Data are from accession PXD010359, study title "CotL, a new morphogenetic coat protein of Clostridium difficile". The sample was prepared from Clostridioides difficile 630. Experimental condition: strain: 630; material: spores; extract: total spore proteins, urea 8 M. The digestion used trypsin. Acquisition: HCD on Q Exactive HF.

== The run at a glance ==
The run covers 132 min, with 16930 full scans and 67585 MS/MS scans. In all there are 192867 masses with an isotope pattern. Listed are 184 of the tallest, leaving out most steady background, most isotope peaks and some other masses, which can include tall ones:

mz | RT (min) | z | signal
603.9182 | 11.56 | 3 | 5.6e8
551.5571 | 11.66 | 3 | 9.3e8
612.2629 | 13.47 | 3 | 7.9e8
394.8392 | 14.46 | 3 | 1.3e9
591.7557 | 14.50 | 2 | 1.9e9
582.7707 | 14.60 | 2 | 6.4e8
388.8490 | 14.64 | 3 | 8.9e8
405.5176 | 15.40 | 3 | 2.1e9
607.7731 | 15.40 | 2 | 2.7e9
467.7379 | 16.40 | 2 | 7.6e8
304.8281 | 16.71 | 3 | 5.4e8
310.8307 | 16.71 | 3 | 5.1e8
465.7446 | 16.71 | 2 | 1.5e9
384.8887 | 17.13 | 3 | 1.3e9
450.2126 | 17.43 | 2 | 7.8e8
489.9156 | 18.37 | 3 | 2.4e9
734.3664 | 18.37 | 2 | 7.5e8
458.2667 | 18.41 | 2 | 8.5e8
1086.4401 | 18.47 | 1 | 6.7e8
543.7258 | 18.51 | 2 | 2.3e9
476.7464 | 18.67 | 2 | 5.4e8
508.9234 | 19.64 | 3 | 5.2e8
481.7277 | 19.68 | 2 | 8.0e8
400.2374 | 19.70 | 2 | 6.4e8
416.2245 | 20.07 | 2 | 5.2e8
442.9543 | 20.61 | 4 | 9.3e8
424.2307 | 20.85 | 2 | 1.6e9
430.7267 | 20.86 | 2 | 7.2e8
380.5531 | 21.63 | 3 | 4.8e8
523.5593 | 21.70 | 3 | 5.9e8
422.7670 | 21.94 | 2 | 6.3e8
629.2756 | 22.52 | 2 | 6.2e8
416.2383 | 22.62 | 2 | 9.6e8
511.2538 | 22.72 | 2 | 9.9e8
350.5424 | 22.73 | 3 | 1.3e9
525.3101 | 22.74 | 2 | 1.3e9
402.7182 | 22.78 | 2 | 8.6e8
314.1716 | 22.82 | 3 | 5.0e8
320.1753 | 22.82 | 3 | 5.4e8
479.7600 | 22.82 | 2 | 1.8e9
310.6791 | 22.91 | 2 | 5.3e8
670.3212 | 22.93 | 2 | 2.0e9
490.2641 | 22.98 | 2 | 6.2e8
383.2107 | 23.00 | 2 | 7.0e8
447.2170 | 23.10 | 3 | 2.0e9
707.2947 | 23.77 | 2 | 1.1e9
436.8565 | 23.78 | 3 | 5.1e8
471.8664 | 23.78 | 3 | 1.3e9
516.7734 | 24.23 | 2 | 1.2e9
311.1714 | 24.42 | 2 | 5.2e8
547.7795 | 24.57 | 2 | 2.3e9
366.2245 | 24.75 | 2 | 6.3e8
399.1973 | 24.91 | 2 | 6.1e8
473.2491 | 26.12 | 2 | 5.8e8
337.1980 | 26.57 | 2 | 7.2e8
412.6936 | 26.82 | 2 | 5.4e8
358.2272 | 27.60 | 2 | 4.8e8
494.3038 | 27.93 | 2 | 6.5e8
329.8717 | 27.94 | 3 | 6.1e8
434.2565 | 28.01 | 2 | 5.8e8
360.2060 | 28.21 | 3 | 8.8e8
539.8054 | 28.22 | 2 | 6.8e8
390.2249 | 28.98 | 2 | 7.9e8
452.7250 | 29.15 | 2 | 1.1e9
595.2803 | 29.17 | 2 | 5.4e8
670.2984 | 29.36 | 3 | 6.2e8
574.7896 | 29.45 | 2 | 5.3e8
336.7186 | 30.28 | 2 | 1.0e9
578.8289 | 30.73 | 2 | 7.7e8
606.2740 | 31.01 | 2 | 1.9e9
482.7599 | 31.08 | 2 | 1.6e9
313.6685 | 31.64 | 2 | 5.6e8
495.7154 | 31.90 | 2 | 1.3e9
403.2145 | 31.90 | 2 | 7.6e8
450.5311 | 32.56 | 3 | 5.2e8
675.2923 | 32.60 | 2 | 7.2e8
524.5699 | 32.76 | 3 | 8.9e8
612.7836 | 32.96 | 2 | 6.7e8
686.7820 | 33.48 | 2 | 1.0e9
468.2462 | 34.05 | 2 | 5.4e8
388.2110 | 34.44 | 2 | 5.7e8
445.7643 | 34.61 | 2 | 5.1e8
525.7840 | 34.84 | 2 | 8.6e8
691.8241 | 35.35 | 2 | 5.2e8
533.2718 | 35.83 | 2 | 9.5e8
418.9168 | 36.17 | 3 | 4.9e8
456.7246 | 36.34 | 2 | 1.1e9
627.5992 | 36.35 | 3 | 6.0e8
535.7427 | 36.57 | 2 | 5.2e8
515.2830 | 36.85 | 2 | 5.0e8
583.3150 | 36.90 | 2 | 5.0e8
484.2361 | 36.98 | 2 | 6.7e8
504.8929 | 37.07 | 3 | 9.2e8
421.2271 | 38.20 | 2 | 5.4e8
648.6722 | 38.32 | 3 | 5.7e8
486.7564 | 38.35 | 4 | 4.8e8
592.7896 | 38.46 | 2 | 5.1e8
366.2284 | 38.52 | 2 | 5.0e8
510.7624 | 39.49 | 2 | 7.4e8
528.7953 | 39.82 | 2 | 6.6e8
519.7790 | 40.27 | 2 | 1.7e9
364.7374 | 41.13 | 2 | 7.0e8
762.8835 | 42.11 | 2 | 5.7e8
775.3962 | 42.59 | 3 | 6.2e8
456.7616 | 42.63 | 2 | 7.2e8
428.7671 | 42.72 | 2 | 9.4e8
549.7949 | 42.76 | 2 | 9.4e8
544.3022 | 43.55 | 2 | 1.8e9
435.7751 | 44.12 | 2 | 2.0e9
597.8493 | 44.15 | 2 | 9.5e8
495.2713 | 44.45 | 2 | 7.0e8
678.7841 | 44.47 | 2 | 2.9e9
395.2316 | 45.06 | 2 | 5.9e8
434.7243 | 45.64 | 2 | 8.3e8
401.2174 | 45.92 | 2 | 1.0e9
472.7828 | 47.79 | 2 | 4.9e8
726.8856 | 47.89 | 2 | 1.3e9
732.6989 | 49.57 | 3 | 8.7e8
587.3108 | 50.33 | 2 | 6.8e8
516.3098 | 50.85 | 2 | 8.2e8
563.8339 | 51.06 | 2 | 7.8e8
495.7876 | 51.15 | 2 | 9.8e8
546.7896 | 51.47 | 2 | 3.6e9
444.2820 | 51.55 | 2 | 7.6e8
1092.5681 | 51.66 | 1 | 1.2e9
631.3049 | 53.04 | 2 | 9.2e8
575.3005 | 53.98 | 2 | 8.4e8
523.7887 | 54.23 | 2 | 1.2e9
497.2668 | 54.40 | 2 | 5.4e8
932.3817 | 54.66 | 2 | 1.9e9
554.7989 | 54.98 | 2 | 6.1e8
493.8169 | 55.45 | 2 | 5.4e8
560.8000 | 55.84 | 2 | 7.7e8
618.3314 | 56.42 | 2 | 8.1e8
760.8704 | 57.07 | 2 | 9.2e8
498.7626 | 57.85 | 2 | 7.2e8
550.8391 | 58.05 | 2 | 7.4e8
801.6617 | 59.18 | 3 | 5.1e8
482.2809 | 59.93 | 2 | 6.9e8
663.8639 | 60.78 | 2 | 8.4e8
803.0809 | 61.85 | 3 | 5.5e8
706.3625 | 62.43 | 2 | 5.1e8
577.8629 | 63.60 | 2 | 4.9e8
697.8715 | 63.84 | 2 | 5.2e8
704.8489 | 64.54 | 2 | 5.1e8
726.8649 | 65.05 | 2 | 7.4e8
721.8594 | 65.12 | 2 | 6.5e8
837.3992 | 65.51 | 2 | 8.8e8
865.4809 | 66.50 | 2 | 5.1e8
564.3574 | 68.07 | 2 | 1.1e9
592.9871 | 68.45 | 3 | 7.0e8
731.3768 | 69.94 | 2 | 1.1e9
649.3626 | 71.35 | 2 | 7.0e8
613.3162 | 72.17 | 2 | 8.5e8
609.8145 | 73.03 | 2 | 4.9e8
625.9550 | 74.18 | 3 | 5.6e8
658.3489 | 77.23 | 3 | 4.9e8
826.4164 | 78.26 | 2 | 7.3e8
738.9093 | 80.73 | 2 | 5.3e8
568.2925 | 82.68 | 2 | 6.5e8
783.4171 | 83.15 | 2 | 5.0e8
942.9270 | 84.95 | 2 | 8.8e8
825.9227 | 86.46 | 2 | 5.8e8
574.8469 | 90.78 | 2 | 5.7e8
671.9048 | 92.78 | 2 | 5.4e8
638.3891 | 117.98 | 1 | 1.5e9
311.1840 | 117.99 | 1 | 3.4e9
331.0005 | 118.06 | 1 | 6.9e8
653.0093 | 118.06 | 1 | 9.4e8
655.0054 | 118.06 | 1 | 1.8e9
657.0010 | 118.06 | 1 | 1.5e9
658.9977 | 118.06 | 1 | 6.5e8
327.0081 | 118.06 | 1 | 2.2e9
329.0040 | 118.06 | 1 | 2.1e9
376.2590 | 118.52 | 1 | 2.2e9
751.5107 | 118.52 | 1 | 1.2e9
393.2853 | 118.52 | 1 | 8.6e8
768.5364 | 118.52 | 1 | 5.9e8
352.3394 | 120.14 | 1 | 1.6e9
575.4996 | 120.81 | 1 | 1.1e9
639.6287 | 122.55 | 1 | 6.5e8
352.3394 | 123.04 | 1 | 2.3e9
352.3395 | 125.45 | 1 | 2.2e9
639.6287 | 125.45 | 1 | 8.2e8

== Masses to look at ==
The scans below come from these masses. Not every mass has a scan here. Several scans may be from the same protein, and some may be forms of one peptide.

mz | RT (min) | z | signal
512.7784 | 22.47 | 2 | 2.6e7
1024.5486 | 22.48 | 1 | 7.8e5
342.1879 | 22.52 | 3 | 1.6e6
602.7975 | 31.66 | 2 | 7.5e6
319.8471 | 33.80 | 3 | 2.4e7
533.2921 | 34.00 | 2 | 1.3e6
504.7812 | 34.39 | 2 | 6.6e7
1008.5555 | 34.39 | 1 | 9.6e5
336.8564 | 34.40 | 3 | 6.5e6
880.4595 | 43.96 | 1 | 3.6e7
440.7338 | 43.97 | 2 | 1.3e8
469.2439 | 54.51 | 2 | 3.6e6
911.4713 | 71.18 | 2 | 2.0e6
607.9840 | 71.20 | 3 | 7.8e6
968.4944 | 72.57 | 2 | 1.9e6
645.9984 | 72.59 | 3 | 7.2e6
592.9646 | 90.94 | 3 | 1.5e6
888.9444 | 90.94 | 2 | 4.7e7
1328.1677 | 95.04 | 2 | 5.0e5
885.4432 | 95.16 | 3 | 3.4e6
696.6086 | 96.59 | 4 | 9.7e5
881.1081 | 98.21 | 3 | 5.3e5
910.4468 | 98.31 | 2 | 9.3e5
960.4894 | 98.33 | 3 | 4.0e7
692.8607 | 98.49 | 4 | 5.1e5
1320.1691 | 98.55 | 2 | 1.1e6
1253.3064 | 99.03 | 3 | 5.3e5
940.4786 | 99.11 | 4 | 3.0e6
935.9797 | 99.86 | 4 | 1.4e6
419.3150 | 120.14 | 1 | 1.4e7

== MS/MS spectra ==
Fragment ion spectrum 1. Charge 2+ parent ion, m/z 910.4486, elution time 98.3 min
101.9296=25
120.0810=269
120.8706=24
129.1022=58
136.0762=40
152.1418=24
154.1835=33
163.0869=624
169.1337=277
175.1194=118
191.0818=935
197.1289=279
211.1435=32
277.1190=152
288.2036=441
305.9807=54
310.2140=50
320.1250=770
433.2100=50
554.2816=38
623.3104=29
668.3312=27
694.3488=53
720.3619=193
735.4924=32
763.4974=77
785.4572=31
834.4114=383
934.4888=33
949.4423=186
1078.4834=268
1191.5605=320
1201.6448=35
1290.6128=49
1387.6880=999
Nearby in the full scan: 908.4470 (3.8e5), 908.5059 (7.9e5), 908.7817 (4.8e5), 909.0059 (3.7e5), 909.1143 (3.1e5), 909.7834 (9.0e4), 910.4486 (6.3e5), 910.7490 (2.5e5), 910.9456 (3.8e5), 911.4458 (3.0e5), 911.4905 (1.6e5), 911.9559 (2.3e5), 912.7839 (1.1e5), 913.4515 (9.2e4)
What each peak is:
immonium F: 120.08
immonium Y: 136.08
a_1: 163.09
PV-CO internal: 169.13
y_1: 175.12
b_1: 191.08
PV internal: 197.13
IP internal: 211.14
y_2: 288.20
IPV internal: 310.21
b_2: 320.13
b_3: 433.21
PVIED internal: 554.28
y_5: 623.31
PVIEDN internal: 668.33
y_12(2+): 694.35
y_6: 720.36
y_7: 834.41
y_8: 949.44
y_9: 1078.48
y_10: 1191.56
y_12: 1387.69
ID: [Carbamyl]-FEIPVIEDNPYGDLR, probability 90%
Source protein: Aminotransferase (CD630_36640, Q181R8)

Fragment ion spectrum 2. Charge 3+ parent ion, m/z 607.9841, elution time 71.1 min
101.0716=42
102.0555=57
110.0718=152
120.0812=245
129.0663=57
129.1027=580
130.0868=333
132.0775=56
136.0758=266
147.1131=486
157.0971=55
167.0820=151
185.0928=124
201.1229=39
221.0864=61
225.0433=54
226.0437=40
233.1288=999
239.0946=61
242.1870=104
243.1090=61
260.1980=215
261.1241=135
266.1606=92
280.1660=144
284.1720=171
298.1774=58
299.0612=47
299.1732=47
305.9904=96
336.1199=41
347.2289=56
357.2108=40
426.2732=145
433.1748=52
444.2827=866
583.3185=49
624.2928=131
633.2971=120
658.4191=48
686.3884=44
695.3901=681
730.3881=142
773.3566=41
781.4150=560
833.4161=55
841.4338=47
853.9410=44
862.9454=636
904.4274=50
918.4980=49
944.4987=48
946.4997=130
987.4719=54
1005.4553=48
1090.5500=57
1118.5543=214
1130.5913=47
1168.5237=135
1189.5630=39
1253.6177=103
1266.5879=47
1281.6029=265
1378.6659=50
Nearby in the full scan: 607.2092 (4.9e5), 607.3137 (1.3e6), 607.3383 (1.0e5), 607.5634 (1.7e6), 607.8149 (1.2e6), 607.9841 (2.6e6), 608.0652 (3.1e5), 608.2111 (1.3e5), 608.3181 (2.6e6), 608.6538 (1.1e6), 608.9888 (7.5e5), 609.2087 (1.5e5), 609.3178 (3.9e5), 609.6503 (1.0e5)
What each peak is:
immonium E: 102.06
immonium F: 120.08
y_1-H2O: 129.10
y_1-NH3: 130.09
immonium Y: 136.08
y_1: 147.11
PS-CO internal: 157.10
PS-H2O internal: 167.08
PS internal: 185.09
SL internal: 201.12
a_2: 233.13
y_2-H2O: 242.19
b_2-H2O: 243.11
y_2: 260.20
b_2: 261.12
LPS-H2O internal: 280.17
LPS internal: 298.18
YGD internal: 336.12
y_3: 347.23
y_4-H2O: 426.27
b_4: 433.17
y_4: 444.28
b_11-H2O(2+): 624.29
b_11(2+): 633.30
y_6: 658.42
y_12-H2O(2+): 686.39
y_12(2+): 695.39
b_14-NH3(2+): 773.36
y_14(2+): 781.42
y_15-H2O(2+): 853.94
y_15(2+): 862.95
b_12: 1378.67
ID: PYGDLRFEGETLPSLK, probability 99%
Source protein: Aminotransferase (CD630_36640, Q181R8)

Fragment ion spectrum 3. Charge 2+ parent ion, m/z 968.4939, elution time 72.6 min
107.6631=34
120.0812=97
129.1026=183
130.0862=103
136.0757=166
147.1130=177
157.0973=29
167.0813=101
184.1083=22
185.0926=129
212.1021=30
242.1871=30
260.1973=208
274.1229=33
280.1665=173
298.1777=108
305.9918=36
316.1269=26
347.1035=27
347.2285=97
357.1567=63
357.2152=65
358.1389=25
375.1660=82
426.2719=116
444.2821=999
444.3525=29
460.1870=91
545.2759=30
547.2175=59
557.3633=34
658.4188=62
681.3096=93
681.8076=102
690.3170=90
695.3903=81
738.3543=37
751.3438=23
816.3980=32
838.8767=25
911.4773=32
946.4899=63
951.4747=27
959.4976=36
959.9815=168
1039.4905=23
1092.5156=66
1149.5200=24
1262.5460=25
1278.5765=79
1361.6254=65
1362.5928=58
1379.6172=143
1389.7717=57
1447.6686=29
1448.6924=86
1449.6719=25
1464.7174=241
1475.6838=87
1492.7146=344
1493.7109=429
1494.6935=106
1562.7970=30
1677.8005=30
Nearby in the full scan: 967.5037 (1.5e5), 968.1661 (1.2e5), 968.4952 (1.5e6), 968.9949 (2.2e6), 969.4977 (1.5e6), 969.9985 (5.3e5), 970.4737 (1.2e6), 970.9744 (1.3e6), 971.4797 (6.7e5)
Compared with scan 2, the neutral mass is about 114.04 Da heavier. Recurring here: that scan's y_1, y_2, y_3, y_4, y_6 and y_12(2+). Shifted by that mass, divided by the ion's charge: scan 2's b_2 to 375.17 (b_3 here), b_4 to 547.22 (b_5 here), b_11(2+) to 690.32 (b_12(2+) here), b_12 to 1492.71 (b_13 here).
What each peak is:
immonium F: 120.08
y_1-H2O: 129.10
y_1-NH3: 130.09
immonium Y: 136.08
y_1: 147.11
PS-CO internal: 157.10
PS-H2O internal: 167.08
a_2: 184.11
PS internal: 185.09
b_2: 212.10
y_2-H2O: 242.19
y_2: 260.20
LPS-H2O internal: 280.17
LPS internal: 298.18
y_3: 347.23
b_3-H2O: 357.16
b_3-NH3: 358.14
b_3: 375.17
y_4-H2O: 426.27
y_4: 444.28
b_5: 547.22
y_5: 557.36
y_6: 658.42
b_12-H2O(2+): 681.31
b_12-NH3(2+): 681.81
b_12(2+): 690.32
y_12(2+): 695.39
b_13-NH3(2+): 738.35
b_7: 816.40
y_16(2+): 911.48
precursor-H2O(2+): 959.50
precursor-NH3(2+): 959.98
b_9: 1092.52
b_10: 1149.52
b_11: 1278.58
b_12-H2O: 1361.63
b_12-NH3: 1362.59
b_12: 1379.62
y_12: 1389.77
a_13: 1464.72
b_13-NH3: 1475.68
b_13: 1492.71
b_13 M+1: 1493.71
ID: NPYGDLRFEGETLPSLK, probability 99%
Source protein: Aminotransferase (CD630_36640, Q181R8)

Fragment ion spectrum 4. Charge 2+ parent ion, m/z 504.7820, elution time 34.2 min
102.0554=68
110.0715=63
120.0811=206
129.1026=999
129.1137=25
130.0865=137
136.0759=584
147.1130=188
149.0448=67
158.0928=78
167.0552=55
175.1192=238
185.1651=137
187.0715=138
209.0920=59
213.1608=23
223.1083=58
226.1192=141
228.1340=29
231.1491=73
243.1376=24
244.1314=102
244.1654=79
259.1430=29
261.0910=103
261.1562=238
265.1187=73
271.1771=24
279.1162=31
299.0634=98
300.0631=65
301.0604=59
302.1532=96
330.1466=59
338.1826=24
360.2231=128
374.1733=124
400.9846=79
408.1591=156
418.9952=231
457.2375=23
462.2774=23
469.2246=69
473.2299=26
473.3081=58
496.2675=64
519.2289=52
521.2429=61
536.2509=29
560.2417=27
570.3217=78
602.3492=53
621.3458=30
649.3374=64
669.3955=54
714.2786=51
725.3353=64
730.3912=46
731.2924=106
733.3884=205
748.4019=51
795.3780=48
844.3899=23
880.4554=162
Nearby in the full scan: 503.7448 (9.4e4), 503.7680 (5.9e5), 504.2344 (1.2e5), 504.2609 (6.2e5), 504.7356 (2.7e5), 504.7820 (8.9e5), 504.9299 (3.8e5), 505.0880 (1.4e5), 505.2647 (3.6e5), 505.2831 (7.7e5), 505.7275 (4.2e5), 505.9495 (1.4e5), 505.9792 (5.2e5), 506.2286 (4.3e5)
What each peak is:
immonium E: 102.06
immonium F: 120.08
y_1-H2O: 129.10
y_1-NH3: 130.09
y_1: 147.11
y_2-NH3: 244.13
b_2-NH3: 259.14
y_2: 261.16
y_3: 360.22
MEI internal: 374.17
FME internal: 408.16
y_4: 473.31
precursor-NH3(2+): 496.27
b_4-NH3: 519.23
FMEI internal: 521.24
b_4: 536.25
y_5: 602.35
a_5: 621.35
b_5: 649.34
b_6-H2O: 730.39
y_6: 733.39
b_6: 748.40
y_7: 880.46
ID: KFMEIVNK, probability 99%
Source protein: Aminotransferase (CD630_36640, Q181R8)

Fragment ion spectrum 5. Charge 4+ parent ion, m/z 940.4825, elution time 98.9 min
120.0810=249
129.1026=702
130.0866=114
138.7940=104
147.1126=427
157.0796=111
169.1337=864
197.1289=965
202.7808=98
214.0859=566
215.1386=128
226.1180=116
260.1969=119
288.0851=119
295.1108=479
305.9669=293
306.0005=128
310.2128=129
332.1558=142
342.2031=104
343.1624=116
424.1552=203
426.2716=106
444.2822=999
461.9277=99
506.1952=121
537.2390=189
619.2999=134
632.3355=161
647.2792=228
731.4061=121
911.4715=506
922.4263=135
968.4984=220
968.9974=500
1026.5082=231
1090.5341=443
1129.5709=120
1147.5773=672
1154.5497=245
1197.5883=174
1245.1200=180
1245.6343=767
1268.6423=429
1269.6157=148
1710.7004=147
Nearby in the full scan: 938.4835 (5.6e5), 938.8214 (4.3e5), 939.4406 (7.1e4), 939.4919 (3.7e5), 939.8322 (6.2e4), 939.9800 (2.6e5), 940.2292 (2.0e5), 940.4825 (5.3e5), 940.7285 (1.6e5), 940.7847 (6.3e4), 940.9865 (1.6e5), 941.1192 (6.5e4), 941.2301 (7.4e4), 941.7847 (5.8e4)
What each peak is:
immonium F: 120.08
y_1-H2O: 129.10
y_1-NH3: 130.09
y_1: 147.11
y_2: 260.20
b_2: 295.11
IPV internal: 310.21
EIV internal: 342.20
b_3: 424.16
y_4-H2O: 426.27
y_4: 444.28
b_4: 537.24
y_16(2+): 911.47
y_17(2+): 968.50
y_17(2+) M+1: 969.00
y_19(2+): 1090.53
b_9: 1154.55
y_22(2+): 1245.12
ID: FM[Oxidation]EIVNKFEIPVIEDNPYGDLRFEGETLPSLK as its M+3 isotope, probability 85%
Source protein: Aminotransferase (CD630_36640, Q181R8)

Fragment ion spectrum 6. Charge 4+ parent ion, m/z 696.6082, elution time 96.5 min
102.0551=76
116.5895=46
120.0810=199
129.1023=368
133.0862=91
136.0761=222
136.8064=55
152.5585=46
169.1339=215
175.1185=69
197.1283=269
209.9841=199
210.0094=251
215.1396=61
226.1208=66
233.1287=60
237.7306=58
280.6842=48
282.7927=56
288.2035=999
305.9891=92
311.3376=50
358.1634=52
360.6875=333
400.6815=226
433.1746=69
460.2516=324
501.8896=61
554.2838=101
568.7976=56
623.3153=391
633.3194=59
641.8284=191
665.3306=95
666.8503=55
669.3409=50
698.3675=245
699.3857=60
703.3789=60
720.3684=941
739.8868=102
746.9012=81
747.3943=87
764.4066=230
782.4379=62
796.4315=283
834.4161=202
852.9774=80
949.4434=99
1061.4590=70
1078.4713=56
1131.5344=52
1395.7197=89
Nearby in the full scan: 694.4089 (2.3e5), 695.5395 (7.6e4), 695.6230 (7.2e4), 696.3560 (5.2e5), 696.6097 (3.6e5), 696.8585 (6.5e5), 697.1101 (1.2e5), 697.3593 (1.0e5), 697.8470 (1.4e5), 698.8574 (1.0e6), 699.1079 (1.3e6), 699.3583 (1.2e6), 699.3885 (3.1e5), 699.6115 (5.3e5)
What each peak is:
immonium E: 102.06
immonium F: 120.08
immonium Y: 136.08
PV-CO internal: 169.13
y_1: 175.12
PV internal: 197.13
y_2: 288.20
IED internal: 358.16
y_6(2+): 360.69
PYGD internal: 433.17
y_4: 460.25
PVIED internal: 554.28
b_9-NH3(2+): 568.80
y_5: 623.32
b_10-NH3(2+): 633.32
b_10(2+): 641.83
b_5: 665.33
b_11(2+): 698.37
y_6: 720.37
b_12(2+): 746.90
b_6: 764.41
b_13(2+): 796.43
y_7: 834.42
b_14(2+): 852.98
y_8: 949.44
y_9-NH3: 1061.46
y_9: 1078.47
b_11: 1395.72
ID: KFM[Oxidation]EIVNKFEIPVIEDNPYGDLR as its M+1 isotope, probability 99%
Source protein: Aminotransferase (CD630_36640, Q181R8)

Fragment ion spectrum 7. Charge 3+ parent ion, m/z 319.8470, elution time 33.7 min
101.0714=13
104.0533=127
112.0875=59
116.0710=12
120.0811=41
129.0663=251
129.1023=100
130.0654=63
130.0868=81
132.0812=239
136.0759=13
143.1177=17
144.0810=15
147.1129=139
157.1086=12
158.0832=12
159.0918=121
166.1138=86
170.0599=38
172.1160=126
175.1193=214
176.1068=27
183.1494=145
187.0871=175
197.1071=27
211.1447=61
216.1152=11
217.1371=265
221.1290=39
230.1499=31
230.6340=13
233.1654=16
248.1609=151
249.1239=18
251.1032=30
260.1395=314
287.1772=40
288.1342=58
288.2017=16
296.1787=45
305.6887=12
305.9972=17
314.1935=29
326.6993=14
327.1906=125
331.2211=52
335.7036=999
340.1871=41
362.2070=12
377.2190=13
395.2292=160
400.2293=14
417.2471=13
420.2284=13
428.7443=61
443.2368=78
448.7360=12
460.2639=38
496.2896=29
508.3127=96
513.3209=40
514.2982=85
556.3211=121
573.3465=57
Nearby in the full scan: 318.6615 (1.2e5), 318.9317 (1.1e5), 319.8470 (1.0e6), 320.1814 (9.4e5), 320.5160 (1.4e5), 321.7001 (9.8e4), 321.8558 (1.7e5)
What each peak is:
immonium R-NH3: 112.09
y_1-H2O: 157.11
immonium W: 159.09
y_2(2+): 166.11
y_1: 175.12
PL-CO internal: 183.15
PL internal: 211.14
y_3(2+): 230.63
a_2: 260.14
y_4(2+): 287.18
b_2: 288.13
y_2-NH3: 314.19
y_5-H2O(2+): 326.70
y_5-NH3(2+): 327.19
y_2: 331.22
y_5(2+): 335.70
PLE internal: 340.19
y_6-NH3(2+): 420.23
y_6(2+): 428.74
y_3-NH3: 443.24
y_3: 460.26
PLER internal: 496.29
y_4-NH3: 556.32
y_4: 573.35
ID: TWPLERR, probability 99%
Source protein: Aminotransferase (CD630_36640, Q181R8)

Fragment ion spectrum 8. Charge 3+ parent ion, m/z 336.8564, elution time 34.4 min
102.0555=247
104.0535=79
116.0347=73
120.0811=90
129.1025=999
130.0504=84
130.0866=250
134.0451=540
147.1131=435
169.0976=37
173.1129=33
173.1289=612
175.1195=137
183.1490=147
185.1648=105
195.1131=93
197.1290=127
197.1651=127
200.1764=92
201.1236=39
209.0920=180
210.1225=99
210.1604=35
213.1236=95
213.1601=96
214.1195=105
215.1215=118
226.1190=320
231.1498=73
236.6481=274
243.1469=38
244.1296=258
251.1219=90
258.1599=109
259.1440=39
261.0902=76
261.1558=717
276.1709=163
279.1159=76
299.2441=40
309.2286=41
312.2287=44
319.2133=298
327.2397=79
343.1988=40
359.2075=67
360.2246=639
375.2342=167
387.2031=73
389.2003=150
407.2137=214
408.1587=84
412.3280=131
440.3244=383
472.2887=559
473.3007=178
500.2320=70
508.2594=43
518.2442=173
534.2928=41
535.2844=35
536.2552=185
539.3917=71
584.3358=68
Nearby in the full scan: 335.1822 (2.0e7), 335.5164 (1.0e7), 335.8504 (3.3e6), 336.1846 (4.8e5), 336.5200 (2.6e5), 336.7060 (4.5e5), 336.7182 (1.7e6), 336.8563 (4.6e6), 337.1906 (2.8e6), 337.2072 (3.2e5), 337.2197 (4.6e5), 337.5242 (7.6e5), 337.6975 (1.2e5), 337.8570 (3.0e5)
Same neutral mass as scan 4, at another charge and at about the same time. The peaks in common include scan 4's b_4, y_1, y_2 and y_3.
What each peak is:
immonium E: 102.06
immonium M: 104.05
immonium F: 120.08
y_1-H2O: 129.10
y_1-NH3: 130.09
y_1: 147.11
y_2-H2O: 243.15
y_2-NH3: 244.13
b_2-H2O: 258.16
b_2-NH3: 259.14
y_2: 261.16
b_2: 276.17
y_3-NH3: 343.20
y_3: 360.22
b_3-H2O: 389.20
b_3: 407.21
FME internal: 408.16
a_4: 508.26
b_4-H2O: 518.24
b_4: 536.26
y_5-H2O: 584.34
ID: KFMEIVNK, probability 99%
Source protein: Aminotransferase (CD630_36640, Q181R8)

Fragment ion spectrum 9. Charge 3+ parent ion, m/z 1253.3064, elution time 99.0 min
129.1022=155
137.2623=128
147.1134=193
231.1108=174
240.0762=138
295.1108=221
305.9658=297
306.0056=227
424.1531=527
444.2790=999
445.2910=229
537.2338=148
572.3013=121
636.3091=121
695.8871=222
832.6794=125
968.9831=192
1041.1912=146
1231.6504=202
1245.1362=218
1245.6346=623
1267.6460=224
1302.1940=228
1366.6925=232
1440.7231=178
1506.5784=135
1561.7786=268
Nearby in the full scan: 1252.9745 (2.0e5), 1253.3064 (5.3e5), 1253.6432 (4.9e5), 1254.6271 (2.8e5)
What each peak is:
y_1-H2O: 129.10
y_1: 147.11
b_2-CH4SO: 231.11
b_2: 295.11
b_3: 424.15
y_4: 444.28
b_4: 537.23
b_5: 636.31
y_22(2+): 1245.14
y_22(2+) M+1: 1245.63
b_10: 1267.65
ID: FM[Oxidation]EIVNKFEIPVIEDNPYGDLRFEGETLPSLK as its M+2 isotope, probability 45% / FM[Oxidation]EIVNKFEIPVIEDN[Deamidated]PYGDLRFEGETLPSLK as its M+1 isotope, probability 15%
Source protein: Aminotransferase (CD630_36640, Q181R8), if the peptide is right

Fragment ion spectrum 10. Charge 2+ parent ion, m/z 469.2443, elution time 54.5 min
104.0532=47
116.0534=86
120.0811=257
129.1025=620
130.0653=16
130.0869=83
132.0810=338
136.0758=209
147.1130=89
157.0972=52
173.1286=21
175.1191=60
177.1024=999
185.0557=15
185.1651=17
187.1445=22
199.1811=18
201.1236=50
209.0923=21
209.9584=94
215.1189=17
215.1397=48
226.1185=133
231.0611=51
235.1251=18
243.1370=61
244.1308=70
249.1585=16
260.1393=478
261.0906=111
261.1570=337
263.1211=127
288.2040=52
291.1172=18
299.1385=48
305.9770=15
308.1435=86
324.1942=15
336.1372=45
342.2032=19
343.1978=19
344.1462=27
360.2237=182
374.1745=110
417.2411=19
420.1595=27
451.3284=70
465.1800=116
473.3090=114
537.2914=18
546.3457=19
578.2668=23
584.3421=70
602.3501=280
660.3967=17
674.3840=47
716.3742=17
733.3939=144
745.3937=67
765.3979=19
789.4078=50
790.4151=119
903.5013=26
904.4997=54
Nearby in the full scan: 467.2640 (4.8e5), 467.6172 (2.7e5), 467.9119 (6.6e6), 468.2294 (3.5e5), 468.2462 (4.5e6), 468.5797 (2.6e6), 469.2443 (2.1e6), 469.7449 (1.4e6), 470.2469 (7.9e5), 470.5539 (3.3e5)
Relative to scan 8, the neutral mass is about 71.07 Da lighter. The peaks in common include that scan's y_1, y_2 and y_3. Shifted by that mass: that scan's b_3 to 336.14 (b_2 here), b_4 to 465.18 (b_3 here).
What each peak is:
immonium M: 104.05
immonium F: 120.08
y_1-H2O: 129.10
y_1-NH3: 130.09
y_1: 147.11
a_1: 177.10
y_2-NH3: 244.13
ME internal: 261.09
y_2: 261.16
a_2: 308.14
EIV-H2O internal: 324.19
b_2: 336.14
EIV internal: 342.20
y_3-NH3: 343.20
y_3: 360.22
MEI internal: 374.17
b_3: 465.18
y_4: 473.31
b_4: 578.27
y_5-H2O: 584.34
y_5: 602.35
y_6-NH3: 716.37
y_6: 733.39
ID: [Carbamidomethyl]-FMEIVNK, probability 70%
Source protein: Aminotransferase (CD630_36640, Q181R8), if the peptide is right

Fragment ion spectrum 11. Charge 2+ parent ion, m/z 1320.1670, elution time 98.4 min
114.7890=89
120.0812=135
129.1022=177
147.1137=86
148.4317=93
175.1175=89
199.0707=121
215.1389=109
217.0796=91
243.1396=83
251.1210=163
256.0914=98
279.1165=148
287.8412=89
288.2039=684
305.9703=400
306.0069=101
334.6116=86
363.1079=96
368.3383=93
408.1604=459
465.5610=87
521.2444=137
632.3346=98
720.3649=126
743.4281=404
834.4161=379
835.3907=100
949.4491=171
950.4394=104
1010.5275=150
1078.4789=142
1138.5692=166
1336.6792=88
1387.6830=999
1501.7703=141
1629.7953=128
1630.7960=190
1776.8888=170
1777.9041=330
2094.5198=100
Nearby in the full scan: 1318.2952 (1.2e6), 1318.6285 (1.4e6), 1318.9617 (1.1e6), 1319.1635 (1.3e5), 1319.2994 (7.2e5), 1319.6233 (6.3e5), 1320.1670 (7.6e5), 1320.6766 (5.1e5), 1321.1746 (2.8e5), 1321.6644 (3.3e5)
What each peak is:
immonium F: 120.08
y_1: 175.12
a_2: 251.12
b_2: 279.12
y_2: 288.20
b_3: 408.16
b_4: 521.24
y_6: 720.36
y_7: 834.42
y_8: 949.45
y_9: 1078.48
b_9: 1138.57
y_12: 1387.68
y_14: 1629.80
y_14 M+1: 1630.80
y_15: 1776.89
y_15 M+1: 1777.90
ID: FMEIVNKFEIPVIEDNPYGDLR as its M+1 isotope, probability 99%
Source protein: Aminotransferase (CD630_36640, Q181R8)

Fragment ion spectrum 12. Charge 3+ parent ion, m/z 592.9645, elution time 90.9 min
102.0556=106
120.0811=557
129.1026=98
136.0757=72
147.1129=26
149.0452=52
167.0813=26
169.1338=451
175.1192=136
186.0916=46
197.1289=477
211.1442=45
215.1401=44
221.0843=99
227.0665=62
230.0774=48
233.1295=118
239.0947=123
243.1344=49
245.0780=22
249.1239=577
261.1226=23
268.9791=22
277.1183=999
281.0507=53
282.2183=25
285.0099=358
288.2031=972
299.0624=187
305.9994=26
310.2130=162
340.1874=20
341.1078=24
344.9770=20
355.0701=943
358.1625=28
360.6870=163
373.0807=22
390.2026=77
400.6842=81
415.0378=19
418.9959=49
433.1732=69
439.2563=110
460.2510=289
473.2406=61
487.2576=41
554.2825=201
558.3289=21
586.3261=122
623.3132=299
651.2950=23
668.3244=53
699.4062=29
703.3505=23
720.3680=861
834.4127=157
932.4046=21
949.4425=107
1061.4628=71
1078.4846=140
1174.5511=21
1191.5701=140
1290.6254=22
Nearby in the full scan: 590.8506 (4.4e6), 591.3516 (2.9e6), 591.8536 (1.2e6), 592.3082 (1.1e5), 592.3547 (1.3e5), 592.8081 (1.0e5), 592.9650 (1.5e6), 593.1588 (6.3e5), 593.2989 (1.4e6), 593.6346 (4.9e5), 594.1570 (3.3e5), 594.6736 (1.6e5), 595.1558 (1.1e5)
Compared with scan 1, the neutral mass is about 43.01 Da lighter. The peaks in common include that scan's y_1, y_2, y_5, y_6, y_7, y_8, y_9 and y_10. Moved by the same mass: that scan's b_2 to 277.12, b_3 to 390.20.
What each peak is:
immonium E: 102.06
immonium F: 120.08
immonium Y: 136.08
PV-CO internal: 169.13
y_1: 175.12
PV internal: 197.13
IP internal: 211.14
EI-CO internal: 215.14
ED-H2O internal: 227.07
DN internal: 230.08
PY-CO internal: 233.13
EI internal: 243.13
ED internal: 245.08
a_2: 249.12
PY internal: 261.12
b_2: 277.12
y_2: 288.20
IPV internal: 310.21
EIP internal: 340.19
IED internal: 358.16
y_6(2+): 360.69
b_3: 390.20
PYGD internal: 433.17
EIPV internal: 439.26
y_4: 460.25
b_4: 487.26
PVIED internal: 554.28
a_5: 558.33
b_5: 586.33
y_5: 623.31
PVIEDN internal: 668.32
b_6: 699.41
y_6-NH3: 703.35
y_6: 720.37
y_7: 834.41
y_8-NH3: 932.40
y_8: 949.44
y_9-NH3: 1061.46
y_9: 1078.48
y_10-NH3: 1174.55
y_10: 1191.57
y_11: 1290.63
ID: FEIPVIEDNPYGDLR, probability 99%
Source protein: Aminotransferase (CD630_36640, Q181R8)

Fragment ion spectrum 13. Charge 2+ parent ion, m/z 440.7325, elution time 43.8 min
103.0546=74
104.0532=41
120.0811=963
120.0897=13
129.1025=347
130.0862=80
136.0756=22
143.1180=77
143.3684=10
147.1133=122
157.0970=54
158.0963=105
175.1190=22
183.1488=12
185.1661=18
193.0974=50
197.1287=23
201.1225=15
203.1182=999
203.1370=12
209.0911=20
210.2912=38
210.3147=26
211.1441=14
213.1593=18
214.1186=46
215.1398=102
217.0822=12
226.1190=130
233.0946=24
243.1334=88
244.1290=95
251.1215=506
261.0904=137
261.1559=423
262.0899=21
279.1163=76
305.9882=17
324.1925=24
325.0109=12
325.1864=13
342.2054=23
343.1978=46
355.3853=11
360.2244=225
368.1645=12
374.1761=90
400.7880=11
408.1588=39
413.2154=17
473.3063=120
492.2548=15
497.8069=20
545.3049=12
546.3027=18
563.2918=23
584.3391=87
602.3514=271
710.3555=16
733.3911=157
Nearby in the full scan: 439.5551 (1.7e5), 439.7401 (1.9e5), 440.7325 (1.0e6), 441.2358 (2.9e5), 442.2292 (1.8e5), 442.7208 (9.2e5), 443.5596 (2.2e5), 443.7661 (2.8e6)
Relative to scan 8, the neutral mass is about 128.10 Da lighter. Recurring here: that scan's y_1, y_2 and y_3. Moved by the same mass: scan 8's b_3 to 279.12 (b_2 here), b_4 to 408.16 (b_3 here).
What each peak is:
immonium M: 104.05
immonium F: 120.08
y_1-H2O: 129.10
y_1-NH3: 130.09
y_1: 147.11
IV-CO internal: 185.17
IV internal: 213.16
VN internal: 214.12
EI-CO internal: 215.14
ME-CO internal: 233.09
EI internal: 243.13
y_2-NH3: 244.13
a_2: 251.12
ME internal: 261.09
y_2: 261.16
b_2: 279.12
EIV-H2O internal: 324.19
EIV internal: 342.21
y_3-NH3: 343.20
y_3: 360.22
MEI internal: 374.18
b_3: 408.16
y_4: 473.31
y_5-H2O: 584.34
y_5: 602.35
y_6: 733.39
ID: FMEIVNK, probability 99%
Source protein: Aminotransferase (CD630_36640, Q181R8)

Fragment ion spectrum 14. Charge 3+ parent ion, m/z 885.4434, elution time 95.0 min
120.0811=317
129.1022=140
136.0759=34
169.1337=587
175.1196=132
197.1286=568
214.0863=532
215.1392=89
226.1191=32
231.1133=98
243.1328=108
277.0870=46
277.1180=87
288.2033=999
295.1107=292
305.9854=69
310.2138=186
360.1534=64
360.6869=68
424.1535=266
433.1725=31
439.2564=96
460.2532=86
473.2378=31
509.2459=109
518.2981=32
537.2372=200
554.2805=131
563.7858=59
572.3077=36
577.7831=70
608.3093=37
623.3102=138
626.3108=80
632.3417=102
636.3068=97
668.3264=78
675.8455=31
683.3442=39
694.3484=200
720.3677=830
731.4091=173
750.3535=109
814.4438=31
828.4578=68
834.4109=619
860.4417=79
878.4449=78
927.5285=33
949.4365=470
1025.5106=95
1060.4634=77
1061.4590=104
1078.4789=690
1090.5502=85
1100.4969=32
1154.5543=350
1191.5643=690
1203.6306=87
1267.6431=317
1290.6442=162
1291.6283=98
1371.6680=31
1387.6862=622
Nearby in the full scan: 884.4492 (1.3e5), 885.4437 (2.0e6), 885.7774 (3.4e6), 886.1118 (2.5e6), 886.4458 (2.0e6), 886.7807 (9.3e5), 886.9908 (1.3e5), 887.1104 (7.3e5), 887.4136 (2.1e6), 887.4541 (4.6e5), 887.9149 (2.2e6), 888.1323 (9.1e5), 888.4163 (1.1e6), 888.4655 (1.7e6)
Relative to scan 12, the neutral mass is about 877.44 Da heavier. Recurring here: scan 12's y_5, y_6, y_6(2+), y_7, y_8, y_9, y_10 and y_11. Moved by the same mass: that scan's b_2 to 1154.55 (b_9 here), b_3 to 1267.64 (b_10 here).
What each peak is:
immonium F: 120.08
immonium Y: 136.08
PV-CO internal: 169.13
y_1: 175.12
PV internal: 197.13
EI-CO internal: 215.14
b_2-CH4SO: 231.11
EI internal: 243.13
M[Oxidation]E internal: 277.09
FE internal: 277.12
y_2: 288.20
b_2: 295.11
IPV internal: 310.21
b_3-CH4SO: 360.15
y_6(2+): 360.69
b_3: 424.15
PYGD internal: 433.17
EIPV internal: 439.26
y_4: 460.25
b_4-CH4SO: 473.24
a_4: 509.25
KFEI internal: 518.30
b_4: 537.24
PVIED internal: 554.28
b_5-CH4SO: 572.31
b_9(2+): 577.78
a_5: 608.31
y_5: 623.31
b_5: 636.31
PVIEDN internal: 668.33
y_12(2+): 694.35
y_6: 720.37
b_6: 750.35
b_7-CH4SO: 814.44
y_7: 834.41
b_7-H2O: 860.44
b_7: 878.44
y_8: 949.44
b_8: 1025.51
y_9-H2O: 1060.46
y_9-NH3: 1061.46
y_9: 1078.48
b_9-CH4SO: 1090.55
b_9: 1154.55
y_10: 1191.56
b_10: 1267.64
y_11: 1290.64
y_12: 1387.69
ID: FM[Oxidation]EIVNKFEIPVIEDNPYGDLR, probability 99%
Source protein: Aminotransferase (CD630_36640, Q181R8)

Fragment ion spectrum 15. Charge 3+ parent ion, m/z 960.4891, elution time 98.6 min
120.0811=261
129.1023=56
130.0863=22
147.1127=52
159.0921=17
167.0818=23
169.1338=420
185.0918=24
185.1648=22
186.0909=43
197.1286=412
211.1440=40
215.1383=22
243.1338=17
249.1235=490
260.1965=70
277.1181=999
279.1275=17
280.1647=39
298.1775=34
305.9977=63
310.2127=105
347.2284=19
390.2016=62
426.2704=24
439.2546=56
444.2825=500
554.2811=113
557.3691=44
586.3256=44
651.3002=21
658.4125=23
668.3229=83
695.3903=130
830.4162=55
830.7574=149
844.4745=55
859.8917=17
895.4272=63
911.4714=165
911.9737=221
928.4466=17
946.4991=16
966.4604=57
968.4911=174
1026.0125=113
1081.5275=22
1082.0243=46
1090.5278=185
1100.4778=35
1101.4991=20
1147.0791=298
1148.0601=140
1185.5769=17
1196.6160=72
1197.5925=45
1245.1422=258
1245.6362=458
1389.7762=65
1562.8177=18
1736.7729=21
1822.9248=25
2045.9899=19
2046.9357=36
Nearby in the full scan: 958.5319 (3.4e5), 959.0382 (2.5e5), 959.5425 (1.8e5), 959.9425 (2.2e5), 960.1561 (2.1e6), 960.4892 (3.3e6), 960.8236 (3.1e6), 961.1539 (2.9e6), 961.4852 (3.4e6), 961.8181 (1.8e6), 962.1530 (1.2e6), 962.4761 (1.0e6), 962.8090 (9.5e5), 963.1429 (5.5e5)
What each peak is:
immonium F: 120.08
y_1-H2O: 129.10
y_1-NH3: 130.09
y_1: 147.11
PS-H2O internal: 167.08
PV-CO internal: 169.13
PS internal: 185.09
PV internal: 197.13
IP internal: 211.14
TL internal: 215.14
EI internal: 243.13
a_2: 249.12
y_2: 260.20
b_2: 277.12
LPS-H2O internal: 280.16
LPS internal: 298.18
IPV internal: 310.21
y_3: 347.23
b_3: 390.20
y_4-H2O: 426.27
EIPV internal: 439.25
y_4: 444.28
PVIED internal: 554.28
y_5: 557.37
b_5: 586.33
y_6: 658.41
PVIEDN internal: 668.32
y_12(2+): 695.39
y_8: 844.47
y_16(2+): 911.47
y_16(2+) M+1: 911.97
y_17(2+): 968.49
y_18(2+): 1026.01
y_19-H2O(2+): 1081.53
y_19-NH3(2+): 1082.02
y_19(2+): 1090.53
y_20(2+): 1147.08
y_21(2+): 1196.62
y_22(2+): 1245.14
y_22(2+) M+1: 1245.64
y_12: 1389.78
ID: FEIPVIEDNPYGDLRFEGETLPSLK as its M+1 isotope, probability 99%
Source protein: Aminotransferase (CD630_36640, Q181R8)

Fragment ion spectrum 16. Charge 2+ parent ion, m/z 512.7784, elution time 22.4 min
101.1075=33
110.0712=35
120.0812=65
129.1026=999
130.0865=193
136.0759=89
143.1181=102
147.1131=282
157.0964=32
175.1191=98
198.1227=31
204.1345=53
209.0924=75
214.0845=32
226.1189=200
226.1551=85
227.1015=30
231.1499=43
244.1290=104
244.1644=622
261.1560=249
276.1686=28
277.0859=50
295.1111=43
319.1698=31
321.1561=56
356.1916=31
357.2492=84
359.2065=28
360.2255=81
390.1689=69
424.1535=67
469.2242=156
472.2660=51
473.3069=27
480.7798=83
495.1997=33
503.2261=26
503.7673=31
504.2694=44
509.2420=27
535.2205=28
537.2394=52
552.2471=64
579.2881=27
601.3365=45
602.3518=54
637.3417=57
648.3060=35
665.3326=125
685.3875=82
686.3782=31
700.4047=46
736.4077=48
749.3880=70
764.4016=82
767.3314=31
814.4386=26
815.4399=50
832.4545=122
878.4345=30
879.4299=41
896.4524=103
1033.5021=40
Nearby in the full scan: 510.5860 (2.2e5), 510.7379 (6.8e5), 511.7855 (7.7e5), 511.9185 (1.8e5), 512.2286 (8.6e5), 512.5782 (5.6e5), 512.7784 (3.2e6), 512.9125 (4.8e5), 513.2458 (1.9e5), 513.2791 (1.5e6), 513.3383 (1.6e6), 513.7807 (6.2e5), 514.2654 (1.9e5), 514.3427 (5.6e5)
Relative to scan 4, this peptide measures about 15.99 Da heavier. The peaks in common include scan 4's y_1, y_2, y_3, y_4 and y_5. Moved by the same mass: that scan's b_4 to 552.25, b_5 to 665.33, b_6 to 764.40, y_6 to 749.39, y_7 to 896.45.
What each peak is:
a_1: 101.11
immonium F: 120.08
y_1-H2O: 129.10
y_1-NH3: 130.09
y_1: 147.11
y_2-NH3: 244.13
y_2: 261.16
b_2: 276.17
b_3-CH4SO: 359.21
y_3: 360.23
M[Oxidation]EI internal: 390.17
FM[Oxidation]E internal: 424.15
y_4: 473.31
precursor-CH4SO(2+): 480.78
precursor-H2O(2+): 503.77
precursor-NH3(2+): 504.27
b_4-NH3: 535.22
FM[Oxidation]EI internal: 537.24
b_4: 552.25
b_5-CH4SO: 601.34
y_5: 602.35
a_5: 637.34
b_5-NH3: 648.31
b_5: 665.33
y_6-CH4SO: 685.39
b_6-CH4SO: 700.40
a_6: 736.41
y_6: 749.39
b_6: 764.40
y_7-CH4SO: 832.45
b_7: 878.43
y_7-NH3: 879.43
y_7: 896.45
ID: KFM[Oxidation]EIVNK, probability 99%
Source protein: Aminotransferase (CD630_36640, Q181R8)

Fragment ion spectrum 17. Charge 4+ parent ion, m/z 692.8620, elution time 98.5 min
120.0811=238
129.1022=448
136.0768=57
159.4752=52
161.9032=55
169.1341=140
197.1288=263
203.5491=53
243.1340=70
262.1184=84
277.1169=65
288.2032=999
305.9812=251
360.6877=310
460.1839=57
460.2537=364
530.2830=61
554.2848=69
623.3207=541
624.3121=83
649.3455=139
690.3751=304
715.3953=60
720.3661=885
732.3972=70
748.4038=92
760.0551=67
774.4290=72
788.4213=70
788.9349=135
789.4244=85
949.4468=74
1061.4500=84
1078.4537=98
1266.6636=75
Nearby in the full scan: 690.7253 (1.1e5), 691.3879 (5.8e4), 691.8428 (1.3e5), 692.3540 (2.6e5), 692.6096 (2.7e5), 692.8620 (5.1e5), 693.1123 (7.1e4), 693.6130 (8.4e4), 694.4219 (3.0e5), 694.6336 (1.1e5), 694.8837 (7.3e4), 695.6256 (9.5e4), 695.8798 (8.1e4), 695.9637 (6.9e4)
What each peak is:
immonium F: 120.08
immonium Y: 136.08
PV-CO internal: 169.13
PV internal: 197.13
EI internal: 243.13
FE internal: 277.12
y_2: 288.20
y_6(2+): 360.69
y_4: 460.25
PVIED internal: 554.28
y_5: 623.32
b_5: 649.35
b_11(2+): 690.38
y_6: 720.37
b_6: 748.40
b_13(2+): 788.42
y_8: 949.45
y_9-NH3: 1061.45
b_10: 1266.66
ID: KFMEIVNKFEIPVIEDNPYGDLR as its M+2 isotope, probability 90%
Source protein: Aminotransferase (CD630_36640, Q181R8)

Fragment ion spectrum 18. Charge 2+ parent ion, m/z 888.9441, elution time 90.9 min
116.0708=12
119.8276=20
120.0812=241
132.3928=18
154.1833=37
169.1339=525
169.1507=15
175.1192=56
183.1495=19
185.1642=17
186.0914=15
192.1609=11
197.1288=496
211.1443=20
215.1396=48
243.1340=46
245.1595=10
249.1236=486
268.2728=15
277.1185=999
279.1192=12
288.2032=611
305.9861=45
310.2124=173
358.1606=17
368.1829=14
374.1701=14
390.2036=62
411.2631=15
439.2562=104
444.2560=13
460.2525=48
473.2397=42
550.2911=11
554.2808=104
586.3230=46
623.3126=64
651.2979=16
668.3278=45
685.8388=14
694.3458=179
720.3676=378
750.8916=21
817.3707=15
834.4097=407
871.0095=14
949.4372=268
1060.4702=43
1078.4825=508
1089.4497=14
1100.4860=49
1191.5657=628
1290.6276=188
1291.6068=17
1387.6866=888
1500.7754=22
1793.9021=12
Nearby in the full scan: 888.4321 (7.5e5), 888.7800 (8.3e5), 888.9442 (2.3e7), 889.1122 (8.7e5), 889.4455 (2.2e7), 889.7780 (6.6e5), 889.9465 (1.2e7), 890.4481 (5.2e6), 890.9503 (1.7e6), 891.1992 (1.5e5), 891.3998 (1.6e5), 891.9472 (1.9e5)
The same neutral mass as scan 12, in a different charge state and at about the same time. Shared peaks include scan 12's y_4, y_5, y_6, y_7, y_8, y_9, y_10 and y_11.
What each peak is:
immonium F: 120.08
PV-CO internal: 169.13
y_1: 175.12
IP-CO internal: 183.15
PV internal: 197.13
IP internal: 211.14
EI-CO internal: 215.14
EI internal: 243.13
a_2: 249.12
b_2: 277.12
y_2: 288.20
IPV internal: 310.21
IED internal: 358.16
b_3: 390.20
EIPV internal: 439.26
y_4: 460.25
PVIED internal: 554.28
b_5: 586.32
y_5: 623.31
PVIEDN internal: 668.33
y_12-NH3(2+): 685.84
y_12(2+): 694.35
y_6: 720.37
y_13(2+): 750.89
y_7: 834.41
y_8: 949.44
y_9-H2O: 1060.47
y_9: 1078.48
y_10: 1191.57
y_11: 1290.63
y_12: 1387.69
y_13: 1500.78
ID: FEIPVIEDNPYGDLR, probability 99%
Source protein: Aminotransferase (CD630_36640, Q181R8)

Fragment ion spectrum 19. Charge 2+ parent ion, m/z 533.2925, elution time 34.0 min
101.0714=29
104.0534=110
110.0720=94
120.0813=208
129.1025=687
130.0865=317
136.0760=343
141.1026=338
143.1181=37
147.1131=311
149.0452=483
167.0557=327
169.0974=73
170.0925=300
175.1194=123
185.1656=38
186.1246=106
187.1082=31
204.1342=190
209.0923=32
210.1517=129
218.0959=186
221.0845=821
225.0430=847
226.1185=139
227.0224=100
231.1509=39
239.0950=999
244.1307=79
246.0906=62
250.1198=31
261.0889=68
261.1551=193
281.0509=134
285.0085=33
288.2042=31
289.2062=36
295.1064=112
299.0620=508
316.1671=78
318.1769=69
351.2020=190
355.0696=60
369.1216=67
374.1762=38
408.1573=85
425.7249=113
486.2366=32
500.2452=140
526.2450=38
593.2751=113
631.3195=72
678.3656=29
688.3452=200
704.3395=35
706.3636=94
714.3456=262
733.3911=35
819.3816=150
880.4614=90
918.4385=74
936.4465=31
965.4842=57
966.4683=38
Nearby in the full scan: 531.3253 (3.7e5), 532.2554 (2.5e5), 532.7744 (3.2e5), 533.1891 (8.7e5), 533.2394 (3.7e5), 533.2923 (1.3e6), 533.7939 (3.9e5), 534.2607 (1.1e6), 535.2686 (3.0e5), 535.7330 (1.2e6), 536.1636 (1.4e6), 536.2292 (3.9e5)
Relative to scan 4, this peptide measures about 57.02 Da heavier. Shared peaks include scan 4's y_1, y_2, y_6 and y_7. Shifted by that mass: scan 4's b_4 to 593.28, b_5 to 706.36.
What each peak is:
immonium M: 104.05
immonium F: 120.08
y_1-H2O: 129.10
y_1-NH3: 130.09
y_1: 147.11
y_2-NH3: 244.13
y_2: 261.16
b_2-NH3: 316.17
b_4: 593.28
a_5: 678.37
b_5-H2O: 688.35
b_5: 706.36
y_6: 733.39
y_7: 880.46
ID: K[Carbamidomethyl]FMEIVNK, probability 55% / [Carbamidomethyl]-KFMEIVNK, probability 35%
Source protein: Aminotransferase (CD630_36640, Q181R8)

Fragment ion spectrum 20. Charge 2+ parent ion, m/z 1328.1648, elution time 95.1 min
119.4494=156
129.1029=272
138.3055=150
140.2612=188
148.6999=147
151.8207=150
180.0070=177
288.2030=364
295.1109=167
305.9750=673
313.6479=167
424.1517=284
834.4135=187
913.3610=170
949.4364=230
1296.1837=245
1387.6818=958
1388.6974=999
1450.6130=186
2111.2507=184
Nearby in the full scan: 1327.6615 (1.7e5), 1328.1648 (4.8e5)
What each peak is:
y_2: 288.20
b_2: 295.11
b_3: 424.15
y_7: 834.41
y_8: 949.44
y_12: 1387.68
ID: FM[Oxidation]EIVNKFEIPVIEDNPYGDLR as its M+1 isotope, probability 90%
Source protein: Aminotransferase (CD630_36640, Q181R8)

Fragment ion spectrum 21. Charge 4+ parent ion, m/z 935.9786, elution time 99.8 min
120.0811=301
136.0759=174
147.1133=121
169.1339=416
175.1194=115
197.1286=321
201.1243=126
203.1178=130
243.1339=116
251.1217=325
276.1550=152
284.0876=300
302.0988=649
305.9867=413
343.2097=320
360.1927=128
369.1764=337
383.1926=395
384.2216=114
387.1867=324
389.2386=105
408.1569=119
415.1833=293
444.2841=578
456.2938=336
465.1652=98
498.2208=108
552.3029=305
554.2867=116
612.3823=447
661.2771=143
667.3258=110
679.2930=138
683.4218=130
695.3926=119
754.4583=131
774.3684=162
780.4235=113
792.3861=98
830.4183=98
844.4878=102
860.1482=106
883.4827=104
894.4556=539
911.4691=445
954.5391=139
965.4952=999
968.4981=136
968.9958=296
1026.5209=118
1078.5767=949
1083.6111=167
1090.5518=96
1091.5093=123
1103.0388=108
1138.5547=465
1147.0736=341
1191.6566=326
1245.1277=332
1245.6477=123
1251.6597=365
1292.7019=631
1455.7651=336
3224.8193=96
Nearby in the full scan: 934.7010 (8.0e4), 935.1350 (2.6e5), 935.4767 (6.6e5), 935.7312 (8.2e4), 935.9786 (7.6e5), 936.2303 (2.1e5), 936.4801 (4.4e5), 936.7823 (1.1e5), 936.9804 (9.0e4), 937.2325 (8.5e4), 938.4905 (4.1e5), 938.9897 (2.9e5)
What each peak is:
immonium F: 120.08
immonium Y: 136.08
y_1: 147.11
a_2: 251.12
b_3: 408.16
y_4: 444.28
PVIED internal: 554.29
y_12(2+): 695.39
y_22(3+): 830.42
y_8: 844.49
b_15-NH3(2+): 894.46
y_16(2+): 911.47
y_17(2+): 968.50
y_17(2+) M+1: 969.00
b_9: 1138.55
y_20(2+): 1147.07
y_22(2+): 1245.13
b_10: 1251.66
ID: FMEIVNKFEIPVIEDNPYGDLRFEGETLPSLK as its M+1 isotope, probability 90%
Source protein: Aminotransferase (CD630_36640, Q181R8)

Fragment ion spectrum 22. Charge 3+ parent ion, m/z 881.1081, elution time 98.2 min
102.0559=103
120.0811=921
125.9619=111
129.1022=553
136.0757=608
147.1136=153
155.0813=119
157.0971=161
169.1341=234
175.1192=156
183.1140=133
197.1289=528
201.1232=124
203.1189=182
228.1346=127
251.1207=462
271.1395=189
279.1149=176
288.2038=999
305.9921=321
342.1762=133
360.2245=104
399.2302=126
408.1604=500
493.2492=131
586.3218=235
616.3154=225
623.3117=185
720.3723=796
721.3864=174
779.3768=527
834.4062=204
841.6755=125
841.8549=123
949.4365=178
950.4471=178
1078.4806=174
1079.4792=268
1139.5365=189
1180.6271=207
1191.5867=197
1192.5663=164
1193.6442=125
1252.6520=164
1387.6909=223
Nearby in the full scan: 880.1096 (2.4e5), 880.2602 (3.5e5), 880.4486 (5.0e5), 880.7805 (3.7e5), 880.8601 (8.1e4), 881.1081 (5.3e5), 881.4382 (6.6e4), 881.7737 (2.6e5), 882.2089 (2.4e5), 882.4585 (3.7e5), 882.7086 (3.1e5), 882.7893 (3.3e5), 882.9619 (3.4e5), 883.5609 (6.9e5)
What each peak is:
immonium E: 102.06
immonium F: 120.08
immonium Y: 136.08
PV-CO internal: 169.13
y_1: 175.12
PV internal: 197.13
a_2: 251.12
b_2: 279.11
y_2: 288.20
b_3: 408.16
y_5: 623.31
y_6: 720.37
y_7: 834.41
y_8: 949.44
y_8 M+1: 950.45
y_9: 1078.48
y_9 M+1: 1079.48
b_9: 1139.54
y_10: 1191.59
b_10: 1252.65
y_12: 1387.69
ID: FMEIVN[Deamidated]KFEIPVIEDNPYGDLR as its M+2 isotope, probability 90%
Source protein: Aminotransferase (CD630_36640, Q181R8)

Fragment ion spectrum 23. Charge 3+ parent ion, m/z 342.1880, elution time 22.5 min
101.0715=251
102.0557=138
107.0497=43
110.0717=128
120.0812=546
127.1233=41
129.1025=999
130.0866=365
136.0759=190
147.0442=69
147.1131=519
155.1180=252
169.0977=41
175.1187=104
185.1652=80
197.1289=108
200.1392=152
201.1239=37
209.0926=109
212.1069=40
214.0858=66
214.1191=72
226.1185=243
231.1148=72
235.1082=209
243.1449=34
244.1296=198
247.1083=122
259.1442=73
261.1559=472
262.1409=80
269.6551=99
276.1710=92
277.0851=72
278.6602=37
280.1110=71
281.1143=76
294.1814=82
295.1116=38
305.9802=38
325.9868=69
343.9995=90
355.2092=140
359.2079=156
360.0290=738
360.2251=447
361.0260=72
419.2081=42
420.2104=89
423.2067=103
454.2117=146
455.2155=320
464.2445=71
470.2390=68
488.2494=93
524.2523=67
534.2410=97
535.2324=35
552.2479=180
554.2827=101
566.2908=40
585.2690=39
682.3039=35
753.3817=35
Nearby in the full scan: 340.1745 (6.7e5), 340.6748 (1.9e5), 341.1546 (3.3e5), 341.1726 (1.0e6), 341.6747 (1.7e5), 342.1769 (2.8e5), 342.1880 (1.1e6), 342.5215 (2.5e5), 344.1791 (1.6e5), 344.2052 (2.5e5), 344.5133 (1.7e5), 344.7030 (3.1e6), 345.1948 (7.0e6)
The same neutral mass as scan 16, in a different charge state and at about the same time. The peaks in common include scan 16's b_2, b_4, y_1, y_2 and y_3.
What each peak is:
immonium E: 102.06
immonium F: 120.08
y_1-H2O: 129.10
y_1-NH3: 130.09
y_1: 147.11
b_3(2+): 212.11
y_2-H2O: 243.14
y_2-NH3: 244.13
b_2-NH3: 259.14
y_2: 261.16
b_2: 276.17
b_3-CH4SO: 359.21
y_3: 360.23
b_3: 423.21
b_4-CH4SO: 488.25
a_4: 524.25
b_4-H2O: 534.24
b_4: 552.25
ID: KFM[Oxidation]EIVNK, probability 99%
Source protein: Aminotransferase (CD630_36640, Q181R8)

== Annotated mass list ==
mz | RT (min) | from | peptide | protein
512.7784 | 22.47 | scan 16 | KFM[Oxidation]EIVNK | Aminotransferase (Q181R8)
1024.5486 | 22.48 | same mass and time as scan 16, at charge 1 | KFM[Oxidation]EIVNK | Aminotransferase (Q181R8)
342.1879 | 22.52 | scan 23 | KFM[Oxidation]EIVNK | Aminotransferase (Q181R8)
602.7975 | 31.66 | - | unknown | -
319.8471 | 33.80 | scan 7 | TWPLERR | Aminotransferase (Q181R8)
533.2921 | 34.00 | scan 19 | K[Carbamidomethyl]FMEIVNK (site uncertain) | Aminotransferase (Q181R8)
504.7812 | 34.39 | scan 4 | KFMEIVNK | Aminotransferase (Q181R8)
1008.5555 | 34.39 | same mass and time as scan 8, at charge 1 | KFMEIVNK | Aminotransferase (Q181R8)
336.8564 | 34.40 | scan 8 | KFMEIVNK | Aminotransferase (Q181R8)
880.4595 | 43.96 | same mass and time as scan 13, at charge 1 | FMEIVNK | Aminotransferase (Q181R8)
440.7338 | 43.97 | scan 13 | FMEIVNK | Aminotransferase (Q181R8)
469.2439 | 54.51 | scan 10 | [Carbamidomethyl]-FMEIVNK (uncertain) | Aminotransferase (Q181R8), if the peptide is right
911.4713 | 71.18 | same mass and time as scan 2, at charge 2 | PYGDLRFEGETLPSLK | Aminotransferase (Q181R8)
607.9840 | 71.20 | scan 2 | PYGDLRFEGETLPSLK | Aminotransferase (Q181R8)
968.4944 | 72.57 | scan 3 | NPYGDLRFEGETLPSLK | Aminotransferase (Q181R8)
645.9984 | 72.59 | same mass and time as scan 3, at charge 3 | NPYGDLRFEGETLPSLK | Aminotransferase (Q181R8)
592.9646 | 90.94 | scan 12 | FEIPVIEDNPYGDLR | Aminotransferase (Q181R8)
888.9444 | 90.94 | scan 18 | FEIPVIEDNPYGDLR | Aminotransferase (Q181R8)
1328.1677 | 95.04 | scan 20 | FM[Oxidation]EIVNKFEIPVIEDNPYGDLR as its M+1 isotope | Aminotransferase (Q181R8)
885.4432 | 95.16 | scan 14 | FM[Oxidation]EIVNKFEIPVIEDNPYGDLR | Aminotransferase (Q181R8)
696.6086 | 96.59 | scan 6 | KFM[Oxidation]EIVNKFEIPVIEDNPYGDLR as its M+1 isotope | Aminotransferase (Q181R8)
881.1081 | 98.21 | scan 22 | FMEIVN[Deamidated]KFEIPVIEDNPYGDLR as its M+2 isotope | Aminotransferase (Q181R8)
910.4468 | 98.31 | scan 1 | [Carbamyl]-FEIPVIEDNPYGDLR | Aminotransferase (Q181R8)
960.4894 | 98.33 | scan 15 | FEIPVIEDNPYGDLRFEGETLPSLK as its M+1 isotope | Aminotransferase (Q181R8)
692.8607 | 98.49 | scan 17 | KFMEIVNKFEIPVIEDNPYGDLR as its M+2 isotope | Aminotransferase (Q181R8)
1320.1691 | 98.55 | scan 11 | FMEIVNKFEIPVIEDNPYGDLR as its M+1 isotope | Aminotransferase (Q181R8)
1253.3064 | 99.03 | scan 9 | FM[Oxidation]EIVNKFEIPVIEDNPYGDLRFEGETLPSLK as its M+2 isotope (only a guess) | Aminotransferase (Q181R8), if the peptide is right
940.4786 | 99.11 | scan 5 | FM[Oxidation]EIVNKFEIPVIEDNPYGDLRFEGETLPSLK as its M+3 isotope | Aminotransferase (Q181R8)
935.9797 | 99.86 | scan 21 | FMEIVNKFEIPVIEDNPYGDLRFEGETLPSLK as its M+1 isotope | Aminotransferase (Q181R8)
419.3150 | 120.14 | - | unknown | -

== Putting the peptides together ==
- Scans 1, 2, 3, 4, 5, 6, 7, 8, 11, 12, 13, 14, 15, 16, 17, 18, 19, 20, 21, 22 and 23: 10 peptides of Aminotransferase (CD630_36640, Q181R8). These scans cover residues 181-187 and 189-221 of its 398 residues. Scans 9 and 10 may belong here too.